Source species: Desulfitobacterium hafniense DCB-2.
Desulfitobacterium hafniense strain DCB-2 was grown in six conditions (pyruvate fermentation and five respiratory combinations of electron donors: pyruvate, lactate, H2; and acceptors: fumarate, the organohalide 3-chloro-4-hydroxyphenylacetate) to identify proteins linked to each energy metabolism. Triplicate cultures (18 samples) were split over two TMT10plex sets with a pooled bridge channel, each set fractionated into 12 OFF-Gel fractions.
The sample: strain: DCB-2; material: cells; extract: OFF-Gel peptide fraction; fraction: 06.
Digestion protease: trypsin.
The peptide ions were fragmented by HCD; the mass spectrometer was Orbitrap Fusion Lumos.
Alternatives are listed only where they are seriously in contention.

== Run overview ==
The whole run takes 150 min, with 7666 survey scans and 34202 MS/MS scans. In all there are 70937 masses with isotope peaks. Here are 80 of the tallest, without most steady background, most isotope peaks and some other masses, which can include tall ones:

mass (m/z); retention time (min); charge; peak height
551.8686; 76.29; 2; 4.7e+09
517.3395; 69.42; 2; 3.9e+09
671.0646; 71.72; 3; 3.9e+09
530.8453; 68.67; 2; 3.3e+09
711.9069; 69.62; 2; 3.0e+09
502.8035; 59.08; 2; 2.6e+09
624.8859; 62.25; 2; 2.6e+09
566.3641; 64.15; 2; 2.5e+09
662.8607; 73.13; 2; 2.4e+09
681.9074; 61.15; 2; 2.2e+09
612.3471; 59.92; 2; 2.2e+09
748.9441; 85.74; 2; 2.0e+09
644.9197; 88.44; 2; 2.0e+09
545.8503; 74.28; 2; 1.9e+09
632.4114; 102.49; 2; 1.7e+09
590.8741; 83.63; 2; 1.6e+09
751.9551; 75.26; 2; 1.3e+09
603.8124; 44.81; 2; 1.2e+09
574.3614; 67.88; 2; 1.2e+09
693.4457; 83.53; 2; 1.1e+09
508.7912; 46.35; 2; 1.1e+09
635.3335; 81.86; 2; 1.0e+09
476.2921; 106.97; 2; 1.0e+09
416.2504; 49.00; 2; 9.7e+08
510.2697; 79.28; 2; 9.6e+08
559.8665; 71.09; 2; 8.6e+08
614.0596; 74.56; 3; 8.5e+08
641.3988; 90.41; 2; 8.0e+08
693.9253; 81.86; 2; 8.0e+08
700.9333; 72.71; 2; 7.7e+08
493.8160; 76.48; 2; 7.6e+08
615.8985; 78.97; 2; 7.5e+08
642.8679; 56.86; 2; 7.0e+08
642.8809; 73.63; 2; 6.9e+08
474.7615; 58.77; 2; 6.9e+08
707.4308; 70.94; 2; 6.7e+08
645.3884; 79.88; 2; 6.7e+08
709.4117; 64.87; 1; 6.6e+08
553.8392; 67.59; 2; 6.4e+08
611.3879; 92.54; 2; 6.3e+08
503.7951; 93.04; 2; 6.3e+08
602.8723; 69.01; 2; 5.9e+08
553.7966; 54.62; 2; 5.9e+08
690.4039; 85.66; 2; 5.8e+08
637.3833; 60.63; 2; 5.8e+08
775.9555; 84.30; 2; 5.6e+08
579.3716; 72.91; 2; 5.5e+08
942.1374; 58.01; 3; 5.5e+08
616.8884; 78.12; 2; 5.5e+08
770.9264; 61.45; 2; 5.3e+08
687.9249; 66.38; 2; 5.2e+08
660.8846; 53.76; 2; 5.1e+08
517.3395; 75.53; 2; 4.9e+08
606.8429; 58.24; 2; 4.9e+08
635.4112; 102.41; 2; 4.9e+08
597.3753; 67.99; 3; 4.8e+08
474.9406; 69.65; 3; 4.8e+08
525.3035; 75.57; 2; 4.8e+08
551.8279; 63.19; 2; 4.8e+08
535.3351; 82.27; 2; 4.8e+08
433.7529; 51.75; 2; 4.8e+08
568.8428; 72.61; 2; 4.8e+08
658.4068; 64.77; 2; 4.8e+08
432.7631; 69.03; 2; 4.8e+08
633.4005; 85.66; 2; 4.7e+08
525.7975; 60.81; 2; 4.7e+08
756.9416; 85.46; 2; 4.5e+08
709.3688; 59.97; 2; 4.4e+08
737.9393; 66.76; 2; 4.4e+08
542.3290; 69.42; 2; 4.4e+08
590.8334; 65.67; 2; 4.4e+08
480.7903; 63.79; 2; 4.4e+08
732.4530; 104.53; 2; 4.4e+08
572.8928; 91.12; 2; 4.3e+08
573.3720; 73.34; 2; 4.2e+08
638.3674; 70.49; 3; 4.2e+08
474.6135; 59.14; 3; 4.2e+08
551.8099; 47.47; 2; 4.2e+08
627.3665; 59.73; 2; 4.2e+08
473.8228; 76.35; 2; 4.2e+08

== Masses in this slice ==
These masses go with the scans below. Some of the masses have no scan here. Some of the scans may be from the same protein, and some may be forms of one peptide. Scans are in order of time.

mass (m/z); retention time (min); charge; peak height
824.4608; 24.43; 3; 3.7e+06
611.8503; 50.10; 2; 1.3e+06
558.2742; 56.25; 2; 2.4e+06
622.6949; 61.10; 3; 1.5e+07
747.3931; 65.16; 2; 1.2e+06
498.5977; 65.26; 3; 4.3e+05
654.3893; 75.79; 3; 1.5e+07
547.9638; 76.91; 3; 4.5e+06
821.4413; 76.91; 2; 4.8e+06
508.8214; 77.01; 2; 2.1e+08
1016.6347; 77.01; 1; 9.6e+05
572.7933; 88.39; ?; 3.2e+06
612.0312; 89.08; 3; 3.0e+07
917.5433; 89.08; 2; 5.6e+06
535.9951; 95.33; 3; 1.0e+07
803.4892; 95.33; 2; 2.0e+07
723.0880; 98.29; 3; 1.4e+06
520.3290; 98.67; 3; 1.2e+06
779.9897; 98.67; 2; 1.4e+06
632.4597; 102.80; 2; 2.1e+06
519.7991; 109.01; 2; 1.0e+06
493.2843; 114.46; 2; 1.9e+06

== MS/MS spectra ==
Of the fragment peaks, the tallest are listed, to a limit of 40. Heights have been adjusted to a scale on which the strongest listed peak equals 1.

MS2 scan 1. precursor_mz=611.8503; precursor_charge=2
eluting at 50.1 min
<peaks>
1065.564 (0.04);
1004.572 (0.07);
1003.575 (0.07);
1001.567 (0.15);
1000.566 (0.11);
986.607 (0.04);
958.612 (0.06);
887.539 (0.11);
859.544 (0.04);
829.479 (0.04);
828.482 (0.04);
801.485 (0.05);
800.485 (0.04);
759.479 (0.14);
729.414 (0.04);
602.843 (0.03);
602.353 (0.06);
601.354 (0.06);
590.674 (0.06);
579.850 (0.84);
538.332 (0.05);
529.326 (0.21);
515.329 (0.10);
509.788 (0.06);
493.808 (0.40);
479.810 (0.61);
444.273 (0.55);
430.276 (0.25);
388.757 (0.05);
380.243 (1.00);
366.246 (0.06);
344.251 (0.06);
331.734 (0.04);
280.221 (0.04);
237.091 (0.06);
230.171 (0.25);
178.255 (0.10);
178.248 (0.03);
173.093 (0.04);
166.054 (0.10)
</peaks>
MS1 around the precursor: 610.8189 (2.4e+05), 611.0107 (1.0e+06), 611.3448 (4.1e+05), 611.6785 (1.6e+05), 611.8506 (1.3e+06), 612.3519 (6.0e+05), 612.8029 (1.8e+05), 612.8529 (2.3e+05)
Peak identities: 166.054 y1 +M(ox), 237.091 y2 +A, 759.479 b3 +(tmt)-K(tmt)GD, 887.539 b4 +Q, 444.273 b4^2, 986.607 b5 +V, 493.808 b5^2, 529.326 b6^2 +A, 173.093 y2-CH4SO, 859.544 a4, 958.612 a5, 579.850 p-CH4SO^2, 602.843 p-H2O^2, 230.171 intact tag
Assignment: (tmt)-K(tmt)GDQVAM(ox) (95%)
Source protein: ATP-dependent protease subunit HslV (hslV, B8FRG9)

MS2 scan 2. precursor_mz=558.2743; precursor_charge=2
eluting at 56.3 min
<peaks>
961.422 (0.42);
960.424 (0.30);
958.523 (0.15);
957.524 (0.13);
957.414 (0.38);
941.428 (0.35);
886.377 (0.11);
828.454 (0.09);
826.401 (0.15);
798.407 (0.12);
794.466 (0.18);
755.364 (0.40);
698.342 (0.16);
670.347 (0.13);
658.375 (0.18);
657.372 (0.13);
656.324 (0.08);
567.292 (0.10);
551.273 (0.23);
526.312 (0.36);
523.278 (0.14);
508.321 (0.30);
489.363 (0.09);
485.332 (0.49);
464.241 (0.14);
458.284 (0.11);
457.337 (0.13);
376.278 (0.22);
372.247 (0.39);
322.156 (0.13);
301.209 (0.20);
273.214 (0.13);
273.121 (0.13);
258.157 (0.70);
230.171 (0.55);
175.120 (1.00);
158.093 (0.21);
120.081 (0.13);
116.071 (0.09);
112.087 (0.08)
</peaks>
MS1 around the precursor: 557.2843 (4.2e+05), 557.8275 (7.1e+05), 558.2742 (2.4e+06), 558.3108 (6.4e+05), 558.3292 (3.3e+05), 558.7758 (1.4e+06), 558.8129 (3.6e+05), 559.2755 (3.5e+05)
Peak identities: 175.120 y1 +R, 301.209 b1 +(tmt)-A, 464.241 b2 +M(diox), 551.273 b3 +S, 698.342 b4 +F, 755.364 b5 +G, 826.401 b6 +A, 941.428 b7 +D, 158.093 y1-NH3, 273.121 y2-NH3, 273.214 a1, 523.278 a3, 670.347 a4, 798.407 a6, 112.087 immonium R-NH3, 120.081 immonium F, 230.171 intact tag
Assignment: (tmt)-AM(diox)SFGADR (90%)
Source protein: Electron transfer flavoprotein small subunit (Dhaf_2776, B8FX81)

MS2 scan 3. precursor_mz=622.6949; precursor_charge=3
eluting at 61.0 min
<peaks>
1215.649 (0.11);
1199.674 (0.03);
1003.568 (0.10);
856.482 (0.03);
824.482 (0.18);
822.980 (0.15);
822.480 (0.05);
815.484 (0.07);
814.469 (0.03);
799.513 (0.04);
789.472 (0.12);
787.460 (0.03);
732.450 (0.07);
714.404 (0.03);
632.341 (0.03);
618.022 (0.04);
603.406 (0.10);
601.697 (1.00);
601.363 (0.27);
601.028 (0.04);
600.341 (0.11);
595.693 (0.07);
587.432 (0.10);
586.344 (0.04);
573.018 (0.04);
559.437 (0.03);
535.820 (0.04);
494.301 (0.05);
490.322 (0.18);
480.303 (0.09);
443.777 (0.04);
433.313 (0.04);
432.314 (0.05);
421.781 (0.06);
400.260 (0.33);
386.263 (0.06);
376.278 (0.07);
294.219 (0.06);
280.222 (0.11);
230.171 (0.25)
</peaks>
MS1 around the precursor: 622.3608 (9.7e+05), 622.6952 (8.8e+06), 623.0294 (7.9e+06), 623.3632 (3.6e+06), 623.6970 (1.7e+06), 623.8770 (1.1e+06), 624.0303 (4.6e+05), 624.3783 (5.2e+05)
Peak identities: 376.278 y1 +K(tmt), 490.322 y2 +N, 603.406 y3 +I, 732.450 y4 +E, 587.432 b1 +(tmt)-K(tmt), 294.219 b1^2, 799.513 b3 +PD, 400.260 b3^2, 443.777 b4^2 +S, 494.301 b5^2 +T, 632.341 b7^2 +M(ox)E, 815.484 y5-CH4SO, 1003.568 y7-CH4SO, 1215.649 y9-CH4SO, 1199.674 b7-CH4SO, 559.437 a1, 601.363 p-CH4SO^3, 230.171 intact tag
Assignment: (tmt)-K(tmt)PDSTM(ox)EINK(tmt) (99%)
Source protein: Ig domain protein group 2 domain protein (Dhaf_4476, B8FWI0)

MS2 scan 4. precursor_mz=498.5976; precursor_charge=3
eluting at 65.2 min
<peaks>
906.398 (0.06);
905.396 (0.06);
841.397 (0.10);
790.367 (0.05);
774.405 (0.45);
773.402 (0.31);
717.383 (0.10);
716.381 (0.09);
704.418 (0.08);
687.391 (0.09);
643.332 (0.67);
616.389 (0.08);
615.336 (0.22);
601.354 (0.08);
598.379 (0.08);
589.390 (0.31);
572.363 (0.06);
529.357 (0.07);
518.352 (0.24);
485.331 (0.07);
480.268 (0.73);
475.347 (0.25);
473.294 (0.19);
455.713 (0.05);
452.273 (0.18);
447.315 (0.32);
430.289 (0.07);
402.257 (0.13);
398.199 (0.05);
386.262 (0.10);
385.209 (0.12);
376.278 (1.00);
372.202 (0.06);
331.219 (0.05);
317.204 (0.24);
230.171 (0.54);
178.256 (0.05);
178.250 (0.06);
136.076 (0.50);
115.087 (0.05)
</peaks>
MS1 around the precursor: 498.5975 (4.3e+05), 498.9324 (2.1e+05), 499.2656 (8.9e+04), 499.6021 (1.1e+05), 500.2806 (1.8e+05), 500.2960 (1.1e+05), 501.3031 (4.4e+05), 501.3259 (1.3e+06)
Peak identities: 376.278 y1 +K(tmt), 475.347 y2 +V, 589.390 y3 +N, 704.418 y4 +D, 317.204 b1 +(tmt)-S, 480.268 b2 +Y, 643.332 b3 +Y, 790.367 b4 +M(ox), 905.396 b5 +D, 572.363 y3-NH3, 687.391 y4-NH3, 841.397 b5-CH4SO, 452.273 a2, 615.336 a3, 136.076 immonium Y, 230.171 intact tag, 906.398 b5 isotope
Assignment: (tmt)-SYYM(ox)DNVK(tmt) (99%)
Source protein: Periplasmic binding protein (Dhaf_3249, B8G1L5)

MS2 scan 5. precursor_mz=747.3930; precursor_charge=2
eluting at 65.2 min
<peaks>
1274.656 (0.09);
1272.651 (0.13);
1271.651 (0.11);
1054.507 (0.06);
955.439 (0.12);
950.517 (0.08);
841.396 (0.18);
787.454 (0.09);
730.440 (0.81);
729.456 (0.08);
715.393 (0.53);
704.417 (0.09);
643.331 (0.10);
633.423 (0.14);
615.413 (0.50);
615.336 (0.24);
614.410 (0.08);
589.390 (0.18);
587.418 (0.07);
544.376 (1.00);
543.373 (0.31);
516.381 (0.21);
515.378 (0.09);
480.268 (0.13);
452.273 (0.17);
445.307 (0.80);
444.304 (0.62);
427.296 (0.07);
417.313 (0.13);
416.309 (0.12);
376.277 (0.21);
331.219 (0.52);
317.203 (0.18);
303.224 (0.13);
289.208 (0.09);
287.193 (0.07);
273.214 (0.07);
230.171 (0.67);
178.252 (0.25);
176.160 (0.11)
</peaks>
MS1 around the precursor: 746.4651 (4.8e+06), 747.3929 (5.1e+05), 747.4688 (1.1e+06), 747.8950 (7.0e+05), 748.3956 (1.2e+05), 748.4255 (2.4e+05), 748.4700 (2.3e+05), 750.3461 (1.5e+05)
The same neutral mass as scan 4, at another charge and at about the same time. Shared peaks include scan 4's b1, b2, b3, y1, y3 and y4.
Peak identities: 376.277 y1 +K(tmt), 589.390 y3 +NV, 704.417 y4 +D, 317.203 b1 +(tmt)-S, 480.268 b2 +Y, 643.331 b3 +Y, 787.454 y5-CH4SO, 950.517 y6-CH4SO, 841.396 b5-CH4SO, 955.439 b6-CH4SO, 1054.507 b7-CH4SO, 289.208 a1, 452.273 a2, 615.336 a3, 715.393 p-CH4SO^2, 230.171 intact tag
Assignment: (tmt)-SYYM(ox)DNVK(tmt) (85%) / none of these (15%)
Source protein: Periplasmic binding protein (Dhaf_3249, B8G1L5)

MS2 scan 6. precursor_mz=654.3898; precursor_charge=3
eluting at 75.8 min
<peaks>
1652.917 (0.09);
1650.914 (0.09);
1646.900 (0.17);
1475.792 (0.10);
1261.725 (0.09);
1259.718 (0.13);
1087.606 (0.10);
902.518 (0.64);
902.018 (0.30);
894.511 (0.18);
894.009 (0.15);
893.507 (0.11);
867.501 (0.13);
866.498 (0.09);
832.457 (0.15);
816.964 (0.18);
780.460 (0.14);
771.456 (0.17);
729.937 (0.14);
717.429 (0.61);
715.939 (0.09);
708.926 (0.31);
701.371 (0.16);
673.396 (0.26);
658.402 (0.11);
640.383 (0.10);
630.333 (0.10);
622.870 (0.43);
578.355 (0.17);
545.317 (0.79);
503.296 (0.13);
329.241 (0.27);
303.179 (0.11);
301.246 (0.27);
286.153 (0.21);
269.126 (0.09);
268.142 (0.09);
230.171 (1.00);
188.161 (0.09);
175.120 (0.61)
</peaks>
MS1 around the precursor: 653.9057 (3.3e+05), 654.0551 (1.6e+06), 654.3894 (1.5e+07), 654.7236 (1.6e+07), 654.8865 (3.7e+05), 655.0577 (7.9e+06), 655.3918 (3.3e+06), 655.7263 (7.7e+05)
Peak identities: 175.120 y1 +R, 303.179 y2 +Q, 503.296 y4 +TV, 717.429 y6 +TI, 832.457 y7 +D, 708.926 y10^2 +INK(tmt), 816.964 y12^2 +TD, 329.241 b1 +(tmt)-V, 545.317 b3 +TD, 658.402 b4 +I, 622.870 b7^2 +NK(tmt)D, 673.396 b8^2 +T, 729.937 b9^2 +I, 780.460 b10^2 +T, 286.153 y2-NH3, 771.456 b10-H2O^2, 301.246 a1, 230.171 intact tag
Assignment: (tmt)-VTDINK(tmt)DTITVQR (99%)
Source protein: Electron transfer flavoprotein small subunit (Dhaf_2776, B8FX81)

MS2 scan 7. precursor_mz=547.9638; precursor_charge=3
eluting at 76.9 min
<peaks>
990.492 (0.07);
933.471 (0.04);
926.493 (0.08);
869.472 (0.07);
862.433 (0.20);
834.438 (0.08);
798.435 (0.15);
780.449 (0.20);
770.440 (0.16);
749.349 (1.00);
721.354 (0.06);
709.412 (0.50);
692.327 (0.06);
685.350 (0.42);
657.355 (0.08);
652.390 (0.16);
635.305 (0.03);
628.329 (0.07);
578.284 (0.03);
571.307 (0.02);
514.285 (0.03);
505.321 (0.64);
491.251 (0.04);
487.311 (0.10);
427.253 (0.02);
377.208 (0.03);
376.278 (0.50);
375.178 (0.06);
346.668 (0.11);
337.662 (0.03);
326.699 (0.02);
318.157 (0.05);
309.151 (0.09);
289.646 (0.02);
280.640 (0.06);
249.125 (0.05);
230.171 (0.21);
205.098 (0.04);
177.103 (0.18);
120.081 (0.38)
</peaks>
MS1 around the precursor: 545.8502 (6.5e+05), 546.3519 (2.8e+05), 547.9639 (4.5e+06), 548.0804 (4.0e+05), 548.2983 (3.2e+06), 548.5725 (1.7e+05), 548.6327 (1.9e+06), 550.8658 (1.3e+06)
Peak identities: 376.278 y1 +K(tmt), 505.321 y2 +E, 652.390 y3 +F, 326.699 y3^2, 709.412 y4 +G, 780.449 y5 +A, 377.208 b1 +(tmt)-M(ox), 491.251 b2 +N, 578.284 b3 +S, 635.305 b4 +G, 692.327 b5 +G, 749.349 b6 +G, 862.433 b7 +L, 933.471 b8 +A, 990.492 b9 +G, 487.311 y2-H2O, 427.253 b2-CH4SO, 514.285 b3-CH4SO, 571.307 b4-CH4SO, 628.329 b5-CH4SO, 685.350 b6-CH4SO, 798.435 b7-CH4SO, 869.472 b8-CH4SO, 926.493 b9-CH4SO, 721.354 a6, 834.438 a7, 177.103 int. GF-CO, 205.098 int. GF, 120.081 immonium F, 230.171 intact tag
Assignment: (tmt)-M(ox)NSGGGLAGFEK(tmt) (99%)
Source protein: L-lactate permease (Dhaf_3390, B8G2Q8)

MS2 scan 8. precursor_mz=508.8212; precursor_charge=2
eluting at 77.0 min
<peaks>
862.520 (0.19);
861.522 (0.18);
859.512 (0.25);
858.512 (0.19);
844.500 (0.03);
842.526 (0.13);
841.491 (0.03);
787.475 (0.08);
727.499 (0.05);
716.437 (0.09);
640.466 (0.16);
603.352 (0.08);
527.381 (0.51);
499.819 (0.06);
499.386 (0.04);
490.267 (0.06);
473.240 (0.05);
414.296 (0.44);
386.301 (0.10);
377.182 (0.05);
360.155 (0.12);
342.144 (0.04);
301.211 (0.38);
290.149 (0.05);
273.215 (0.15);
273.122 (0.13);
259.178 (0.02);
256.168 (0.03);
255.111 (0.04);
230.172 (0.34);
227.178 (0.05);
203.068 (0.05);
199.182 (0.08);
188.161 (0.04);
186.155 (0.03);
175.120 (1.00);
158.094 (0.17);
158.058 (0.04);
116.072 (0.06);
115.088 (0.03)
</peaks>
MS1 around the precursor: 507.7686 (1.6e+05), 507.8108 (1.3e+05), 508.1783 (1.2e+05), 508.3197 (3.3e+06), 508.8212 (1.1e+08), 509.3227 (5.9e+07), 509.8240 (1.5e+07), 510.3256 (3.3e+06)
Peak identities: 175.120 y1 +R, 290.149 y2 +D, 377.182 y3 +S, 490.267 y4 +L, 603.352 y5 +L, 716.437 y6 +I, 301.211 b1 +(tmt)-A, 414.296 b2 +I, 527.381 b3 +L, 640.466 b4 +L, 727.499 b5 +S, 842.526 b6 +D, 158.094 y1-NH3, 273.122 y2-NH3, 360.155 y3-NH3, 473.240 y4-NH3, 273.215 a1, 386.301 a2, 499.386 a3, 499.819 p-H2O^2, 199.182 int. IL-CO, 203.068 int. SD, 227.178 int. IL, 230.172 intact tag
Assignment: (tmt)-AILLSDR (99%)
Source protein: Electron transfer flavoprotein small subunit (Dhaf_2776, B8FX81)

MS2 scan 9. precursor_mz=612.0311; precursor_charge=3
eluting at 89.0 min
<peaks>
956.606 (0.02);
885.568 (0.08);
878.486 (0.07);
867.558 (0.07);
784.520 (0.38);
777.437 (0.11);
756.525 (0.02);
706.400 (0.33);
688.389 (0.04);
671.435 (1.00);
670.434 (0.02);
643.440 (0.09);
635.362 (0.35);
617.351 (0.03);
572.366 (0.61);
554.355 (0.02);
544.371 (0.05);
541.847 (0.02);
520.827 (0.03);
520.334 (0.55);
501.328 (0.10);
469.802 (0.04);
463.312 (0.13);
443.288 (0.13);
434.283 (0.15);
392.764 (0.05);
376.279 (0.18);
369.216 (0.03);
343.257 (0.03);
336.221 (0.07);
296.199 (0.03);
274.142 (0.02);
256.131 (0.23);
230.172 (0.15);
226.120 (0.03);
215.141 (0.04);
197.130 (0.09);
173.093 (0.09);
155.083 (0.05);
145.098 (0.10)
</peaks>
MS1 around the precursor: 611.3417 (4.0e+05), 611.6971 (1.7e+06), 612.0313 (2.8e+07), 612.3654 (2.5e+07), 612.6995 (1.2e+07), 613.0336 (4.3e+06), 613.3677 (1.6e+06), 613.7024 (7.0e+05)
Peak identities: 376.279 y1 +K(tmt), 463.312 y2 +S, 520.334 y3 +G, 635.362 y4 +D, 706.400 y5 +A, 777.437 y6 +A, 878.486 y7 +T, 343.257 b1 +(tmt)-L, 501.328 b3 +GT, 572.366 b4 +A, 671.435 b5 +V, 784.520 b6 +I, 885.568 b7 +T, 956.606 b8 +A, 617.351 y4-H2O, 688.389 y5-H2O, 554.355 b4-H2O, 867.558 b7-H2O, 544.371 a4, 643.440 a5, 756.525 a6, 145.098 int. TA-CO, 155.083 int. TA-H2O, 173.093 int. TA, 197.130 int. IT-H2O, 215.141 int. IT, 256.131 int. TAT-H2O, 274.142 int. TAT, 230.172 intact tag
Assignment: (tmt)-LGTAVITATAADGSK(tmt) (99%)
Source protein: Ig domain protein group 2 domain protein (Dhaf_4476, B8FWI0)

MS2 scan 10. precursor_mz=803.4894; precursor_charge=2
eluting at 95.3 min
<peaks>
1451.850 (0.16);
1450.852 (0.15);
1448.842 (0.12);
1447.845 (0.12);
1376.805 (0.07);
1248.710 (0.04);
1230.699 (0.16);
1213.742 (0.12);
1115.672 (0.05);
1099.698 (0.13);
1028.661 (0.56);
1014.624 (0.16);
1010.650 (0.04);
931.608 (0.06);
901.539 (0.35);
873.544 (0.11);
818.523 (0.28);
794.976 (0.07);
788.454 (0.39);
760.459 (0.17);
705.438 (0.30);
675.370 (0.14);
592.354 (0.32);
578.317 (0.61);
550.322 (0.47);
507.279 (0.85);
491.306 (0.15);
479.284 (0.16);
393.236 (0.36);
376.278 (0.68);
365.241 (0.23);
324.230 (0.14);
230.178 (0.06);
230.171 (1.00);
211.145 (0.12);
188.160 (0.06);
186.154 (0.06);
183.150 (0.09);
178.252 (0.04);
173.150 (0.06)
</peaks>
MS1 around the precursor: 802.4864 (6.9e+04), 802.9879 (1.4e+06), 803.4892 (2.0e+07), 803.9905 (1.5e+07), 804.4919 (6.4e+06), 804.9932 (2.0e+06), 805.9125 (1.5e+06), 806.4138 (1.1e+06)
Peak identities: 376.278 y1 +K(tmt), 491.306 y2 +D, 592.354 y3 +T, 705.438 y4 +L, 818.523 y5 +L, 931.608 y6 +I, 1028.661 y7 +P, 1099.698 y8 +A, 1213.742 y9 +N, 393.236 b1 +(tmt)-Y, 507.279 b2 +N, 578.317 b3 +A, 675.370 b4 +P, 788.454 b5 +I, 901.539 b6 +L, 1014.624 b7 +L, 1115.672 b8 +T, 1230.699 b9 +D, 1010.650 y7-H2O, 365.241 a1, 479.284 a2, 550.322 a3, 760.459 a5, 873.544 a6, 794.976 p-NH3^2, 183.150 int. PI-CO, 211.145 int. PI, 324.230 int. PIL, 230.171 intact tag
Assignment: (tmt)-YNAPILLTDK(tmt) (99%)
Source protein: Ig domain protein group 2 domain protein (Dhaf_4476, B8FWI0)

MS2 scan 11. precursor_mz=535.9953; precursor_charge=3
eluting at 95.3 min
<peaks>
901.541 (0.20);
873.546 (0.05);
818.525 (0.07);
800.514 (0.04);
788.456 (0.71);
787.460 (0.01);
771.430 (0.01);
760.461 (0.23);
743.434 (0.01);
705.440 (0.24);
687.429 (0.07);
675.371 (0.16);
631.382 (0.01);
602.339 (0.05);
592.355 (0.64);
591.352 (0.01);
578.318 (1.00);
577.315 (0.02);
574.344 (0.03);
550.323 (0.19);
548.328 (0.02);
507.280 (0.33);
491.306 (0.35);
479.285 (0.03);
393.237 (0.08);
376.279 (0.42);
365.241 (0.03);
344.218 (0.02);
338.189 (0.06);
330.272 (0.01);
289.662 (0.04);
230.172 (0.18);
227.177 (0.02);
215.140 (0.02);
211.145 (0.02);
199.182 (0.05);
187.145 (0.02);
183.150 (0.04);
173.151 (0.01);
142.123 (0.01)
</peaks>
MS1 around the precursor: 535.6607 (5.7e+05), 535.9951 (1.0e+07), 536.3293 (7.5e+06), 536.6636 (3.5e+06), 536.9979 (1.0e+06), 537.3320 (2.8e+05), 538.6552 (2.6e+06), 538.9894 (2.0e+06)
Same neutral mass as scan 10, at another charge and at about the same time. Shared peaks include that scan's b4, b5, b6, y1, y2, y3, y4 and y5.
Peak identities: 376.279 y1 +K(tmt), 491.306 y2 +D, 592.355 y3 +T, 705.440 y4 +L, 818.525 y5 +L, 393.237 b1 +(tmt)-Y, 507.280 b2 +N, 578.318 b3 +A, 675.371 b4 +P, 788.456 b5 +I, 901.541 b6 +L, 574.344 y3-H2O, 687.429 y4-H2O, 344.218 y4-H2O^2, 800.514 y5-H2O, 771.430 b5-NH3, 365.241 a1, 479.285 a2, 550.323 a3, 760.461 a5, 873.546 a6, 183.150 int. PI-CO, 187.145 int. LT-CO, 199.182 int. IL-CO, 211.145 int. PI, 215.140 int. LT, 227.177 int. IL, 230.172 intact tag
Assignment: (tmt)-YNAPILLTDK(tmt) (99%)
Source protein: Ig domain protein group 2 domain protein (Dhaf_4476, B8FWI0)

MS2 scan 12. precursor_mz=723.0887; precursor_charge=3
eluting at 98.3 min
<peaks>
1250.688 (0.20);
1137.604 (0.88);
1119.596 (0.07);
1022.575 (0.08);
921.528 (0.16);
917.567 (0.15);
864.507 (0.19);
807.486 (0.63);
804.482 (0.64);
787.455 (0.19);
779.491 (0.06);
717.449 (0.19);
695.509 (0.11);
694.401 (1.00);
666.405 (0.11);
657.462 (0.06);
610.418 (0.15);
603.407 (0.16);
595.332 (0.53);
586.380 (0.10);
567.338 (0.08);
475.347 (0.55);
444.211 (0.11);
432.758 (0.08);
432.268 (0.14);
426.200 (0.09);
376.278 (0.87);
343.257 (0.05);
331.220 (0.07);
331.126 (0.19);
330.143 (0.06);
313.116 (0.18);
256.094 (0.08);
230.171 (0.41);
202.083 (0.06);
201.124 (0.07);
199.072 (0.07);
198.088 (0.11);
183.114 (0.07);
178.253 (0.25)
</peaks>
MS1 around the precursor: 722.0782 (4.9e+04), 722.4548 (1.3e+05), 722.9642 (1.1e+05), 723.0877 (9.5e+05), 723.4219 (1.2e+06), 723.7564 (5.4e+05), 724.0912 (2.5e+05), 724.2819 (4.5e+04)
Peak identities: 376.278 y1 +K(tmt), 475.347 y2 +V, 603.407 y3 +Q, 717.449 y4 +N, 804.482 y5 +S, 917.567 y6 +I, 331.220 b1 +(tmt)-T, 432.268 b2 +T, 595.332 b3 +Y, 694.401 b4 +V, 807.486 b5 +L, 864.507 b6 +G, 921.528 b7 +G, 1022.575 b8 +T, 1137.604 b9 +D, 1250.688 b10 +L, 586.380 y3-NH3, 787.455 y5-NH3, 1119.596 b9-H2O, 567.338 a3, 666.405 a4, 779.491 a5, 183.114 int. IS-H2O, 201.124 int. IS, 202.083 int. SN, 330.143 int. SNQ, 331.126 int. GGTD, 230.171 intact tag
Assignment: (tmt)-TTYVLGGTDLISNQVK(tmt) (99%)
Source protein: Ig domain protein group 2 domain protein (Dhaf_4476, B8FWI0)

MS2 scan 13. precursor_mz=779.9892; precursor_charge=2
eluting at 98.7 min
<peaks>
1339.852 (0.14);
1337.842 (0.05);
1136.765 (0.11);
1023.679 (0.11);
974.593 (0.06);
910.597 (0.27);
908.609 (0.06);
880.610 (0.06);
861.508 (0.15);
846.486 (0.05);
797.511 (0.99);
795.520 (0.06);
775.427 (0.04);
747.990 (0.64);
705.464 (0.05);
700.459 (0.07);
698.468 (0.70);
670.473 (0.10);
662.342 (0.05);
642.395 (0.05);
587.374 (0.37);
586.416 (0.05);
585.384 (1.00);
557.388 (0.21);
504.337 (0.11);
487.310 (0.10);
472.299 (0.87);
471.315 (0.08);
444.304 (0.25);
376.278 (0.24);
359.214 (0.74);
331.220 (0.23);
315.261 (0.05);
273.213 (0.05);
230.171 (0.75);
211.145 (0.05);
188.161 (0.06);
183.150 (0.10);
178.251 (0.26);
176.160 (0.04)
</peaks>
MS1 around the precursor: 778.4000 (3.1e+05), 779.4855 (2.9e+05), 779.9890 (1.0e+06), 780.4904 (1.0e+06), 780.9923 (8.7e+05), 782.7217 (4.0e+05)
Peak identities: 376.278 y1 +K(tmt), 504.337 y2 +Q, 861.508 y5 +PIM(ox), 974.593 y6 +L, 359.214 b1 +(tmt)-E, 472.299 b2 +I, 585.384 b3 +I, 698.468 b4 +L, 795.520 b5 +P, 908.609 b6 +I, 487.310 y2-NH3, 587.374 y3-CH4SO, 700.459 y4-CH4SO, 797.511 y5-CH4SO, 910.597 y6-CH4SO, 1023.679 y7-CH4SO, 1136.765 y8-CH4SO, 331.220 a1, 444.304 a2, 557.388 a3, 670.473 a4, 880.610 a6, 747.990 p-CH4SO^2, 183.150 int. LP-CO, 211.145 int. LP, 230.171 intact tag
Assignment: (tmt)-EIILPIM(ox)QK(tmt) (99%)
Source protein: Superfamily I DNA/RNA helicase (Dhaf_0634, B8FV53)

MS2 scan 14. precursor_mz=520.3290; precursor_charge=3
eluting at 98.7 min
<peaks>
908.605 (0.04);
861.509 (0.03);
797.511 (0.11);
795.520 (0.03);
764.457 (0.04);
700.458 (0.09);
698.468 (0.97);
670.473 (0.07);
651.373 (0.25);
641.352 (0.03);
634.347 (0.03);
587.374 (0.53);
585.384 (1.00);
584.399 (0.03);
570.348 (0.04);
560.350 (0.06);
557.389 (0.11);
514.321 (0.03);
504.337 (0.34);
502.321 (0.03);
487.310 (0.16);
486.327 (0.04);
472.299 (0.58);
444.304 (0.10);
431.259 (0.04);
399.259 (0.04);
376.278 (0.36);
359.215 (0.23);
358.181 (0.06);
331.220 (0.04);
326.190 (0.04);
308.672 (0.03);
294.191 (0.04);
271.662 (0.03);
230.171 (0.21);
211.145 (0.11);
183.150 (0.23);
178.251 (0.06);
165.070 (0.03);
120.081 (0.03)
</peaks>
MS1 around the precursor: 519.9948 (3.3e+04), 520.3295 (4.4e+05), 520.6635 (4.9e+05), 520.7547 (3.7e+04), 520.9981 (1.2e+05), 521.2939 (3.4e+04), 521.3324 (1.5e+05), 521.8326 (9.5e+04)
The same neutral mass as scan 13, at another charge and at about the same time. Shared peaks include that scan's b2, b3, b4, b5, b6, y1, y2 and y5.
Peak identities: 376.278 y1 +K(tmt), 504.337 y2 +Q, 651.373 y3 +M(ox), 326.190 y3^2, 764.457 y4 +I, 861.509 y5 +P, 431.259 y5^2, 359.215 b1 +(tmt)-E, 472.299 b2 +I, 585.384 b3 +I, 698.468 b4 +L, 795.520 b5 +P, 908.605 b6 +I, 486.327 y2-H2O, 487.310 y2-NH3, 587.374 y3-CH4SO, 634.347 y3-NH3, 294.191 y3-CH4SO^2, 700.458 y4-CH4SO, 797.511 y5-CH4SO, 399.259 y5-CH4SO^2, 331.220 a1, 444.304 a2, 557.389 a3, 670.473 a4, 514.321 p-H2O^3, 183.150 int. LP-CO, 211.145 int. LP, 358.181 int. PIM(ox), 230.171 intact tag
Assignment: (tmt)-EIILPIM(ox)QK(tmt) (99%)
Source protein: Superfamily I DNA/RNA helicase (Dhaf_0634, B8FV53)

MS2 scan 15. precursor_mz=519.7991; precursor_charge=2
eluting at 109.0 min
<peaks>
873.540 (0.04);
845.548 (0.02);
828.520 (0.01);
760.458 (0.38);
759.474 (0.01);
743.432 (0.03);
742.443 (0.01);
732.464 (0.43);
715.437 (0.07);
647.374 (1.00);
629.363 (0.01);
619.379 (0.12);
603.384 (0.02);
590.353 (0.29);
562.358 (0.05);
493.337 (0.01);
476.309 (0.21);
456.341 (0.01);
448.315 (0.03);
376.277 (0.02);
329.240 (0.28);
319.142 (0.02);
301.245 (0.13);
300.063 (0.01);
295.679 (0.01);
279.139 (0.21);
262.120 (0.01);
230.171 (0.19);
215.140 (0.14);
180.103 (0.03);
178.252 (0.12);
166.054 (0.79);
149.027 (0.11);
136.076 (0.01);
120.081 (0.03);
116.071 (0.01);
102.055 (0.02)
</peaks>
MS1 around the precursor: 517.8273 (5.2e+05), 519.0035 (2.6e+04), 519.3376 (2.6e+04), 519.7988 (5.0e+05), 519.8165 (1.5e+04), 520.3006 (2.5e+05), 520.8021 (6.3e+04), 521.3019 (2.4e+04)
Peak identities: 166.054 y1 +M(ox), 279.139 y2 +L, 329.240 b1 +(tmt)-V, 476.309 b2 +F, 590.353 b3 +N, 647.374 b4 +G, 760.458 b5 +L, 873.540 b6 +L, 102.055 y1-CH4SO, 215.140 y2-CH4SO, 629.363 b4-H2O, 742.443 b5-H2O, 743.432 b5-NH3, 301.245 a1, 448.315 a2, 562.358 a3, 619.379 a4, 732.464 a5, 845.548 a6, 262.120 int. FN, 319.142 int. FNG, 120.081 immonium F, 230.171 intact tag
Assignment: (tmt)-VFNGLLM(ox) (99%)
Source protein: Ig domain protein group 2 domain protein (Dhaf_4476, B8FWI0)

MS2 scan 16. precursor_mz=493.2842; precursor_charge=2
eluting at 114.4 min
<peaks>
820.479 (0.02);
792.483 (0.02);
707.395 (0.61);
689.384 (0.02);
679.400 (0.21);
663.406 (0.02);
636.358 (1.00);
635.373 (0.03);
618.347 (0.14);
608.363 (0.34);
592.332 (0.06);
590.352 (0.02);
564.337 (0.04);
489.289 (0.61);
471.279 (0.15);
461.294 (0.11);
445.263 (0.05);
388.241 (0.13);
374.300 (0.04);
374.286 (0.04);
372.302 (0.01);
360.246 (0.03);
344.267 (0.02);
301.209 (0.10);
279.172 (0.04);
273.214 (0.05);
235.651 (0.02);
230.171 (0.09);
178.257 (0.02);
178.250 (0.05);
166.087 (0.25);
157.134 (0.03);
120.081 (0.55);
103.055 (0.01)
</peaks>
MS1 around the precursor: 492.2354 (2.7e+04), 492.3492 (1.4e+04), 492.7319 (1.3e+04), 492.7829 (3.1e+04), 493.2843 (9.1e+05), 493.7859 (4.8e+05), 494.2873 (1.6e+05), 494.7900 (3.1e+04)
Peak identities: nothing assigned
Assignment: none found

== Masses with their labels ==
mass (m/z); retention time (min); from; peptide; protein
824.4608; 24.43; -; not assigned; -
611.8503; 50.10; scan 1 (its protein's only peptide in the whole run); (tmt)-K(tmt)GDQVAM(ox); hslV (rests on one peptide)
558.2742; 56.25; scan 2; (tmt)-AM(diox)SFGADR; Electron transfer flavoprotein small subunit (B8FX81)
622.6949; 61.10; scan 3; (tmt)-K(tmt)PDSTM(ox)EINK(tmt); Ig domain protein group 2 domain protein (B8FWI0)
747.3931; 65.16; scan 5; (tmt)-SYYM(ox)DNVK(tmt); Periplasmic binding protein (B8G1L5)
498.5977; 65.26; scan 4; (tmt)-SYYM(ox)DNVK(tmt); Periplasmic binding protein (B8G1L5)
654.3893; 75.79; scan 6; (tmt)-VTDINK(tmt)DTITVQR; Electron transfer flavoprotein small subunit (B8FX81)
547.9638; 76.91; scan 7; (tmt)-M(ox)NSGGGLAGFEK(tmt); L-lactate permease (B8G2Q8)
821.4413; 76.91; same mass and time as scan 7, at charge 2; (tmt)-M(ox)NSGGGLAGFEK(tmt); L-lactate permease (B8G2Q8)
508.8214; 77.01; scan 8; (tmt)-AILLSDR; Electron transfer flavoprotein small subunit (B8FX81)
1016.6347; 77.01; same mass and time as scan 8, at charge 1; (tmt)-AILLSDR; Electron transfer flavoprotein small subunit (B8FX81)
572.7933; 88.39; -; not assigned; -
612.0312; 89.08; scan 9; (tmt)-LGTAVITATAADGSK(tmt); Ig domain protein group 2 domain protein (B8FWI0)
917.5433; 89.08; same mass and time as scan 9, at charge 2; (tmt)-LGTAVITATAADGSK(tmt); Ig domain protein group 2 domain protein (B8FWI0)
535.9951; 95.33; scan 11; (tmt)-YNAPILLTDK(tmt); Ig domain protein group 2 domain protein (B8FWI0)
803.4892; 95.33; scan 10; (tmt)-YNAPILLTDK(tmt); Ig domain protein group 2 domain protein (B8FWI0)
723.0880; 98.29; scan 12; (tmt)-TTYVLGGTDLISNQVK(tmt); Ig domain protein group 2 domain protein (B8FWI0)
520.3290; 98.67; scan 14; (tmt)-EIILPIM(ox)QK(tmt); Superfamily I DNA/RNA helicase (B8FV53)
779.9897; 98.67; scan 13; (tmt)-EIILPIM(ox)QK(tmt); Superfamily I DNA/RNA helicase (B8FV53)
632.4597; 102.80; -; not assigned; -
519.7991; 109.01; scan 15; (tmt)-VFNGLLM(ox); Ig domain protein group 2 domain protein (B8FWI0)
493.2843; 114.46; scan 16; not assigned; -

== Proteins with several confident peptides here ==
- Scans 2, 6 and 8: 3 peptides of Electron transfer flavoprotein small subunit (Dhaf_2776, B8FX81). These scans cover residues 73-87 and 150-162 of its 277 residues.
- Scans 3, 9, 10, 11, 12 and 15: 5 peptides of Ig domain protein group 2 domain protein (Dhaf_4476, B8FWI0). These scans cover residues 77-83, 112-121, 166-180, 325-334 and 450-465 of its 570 residues.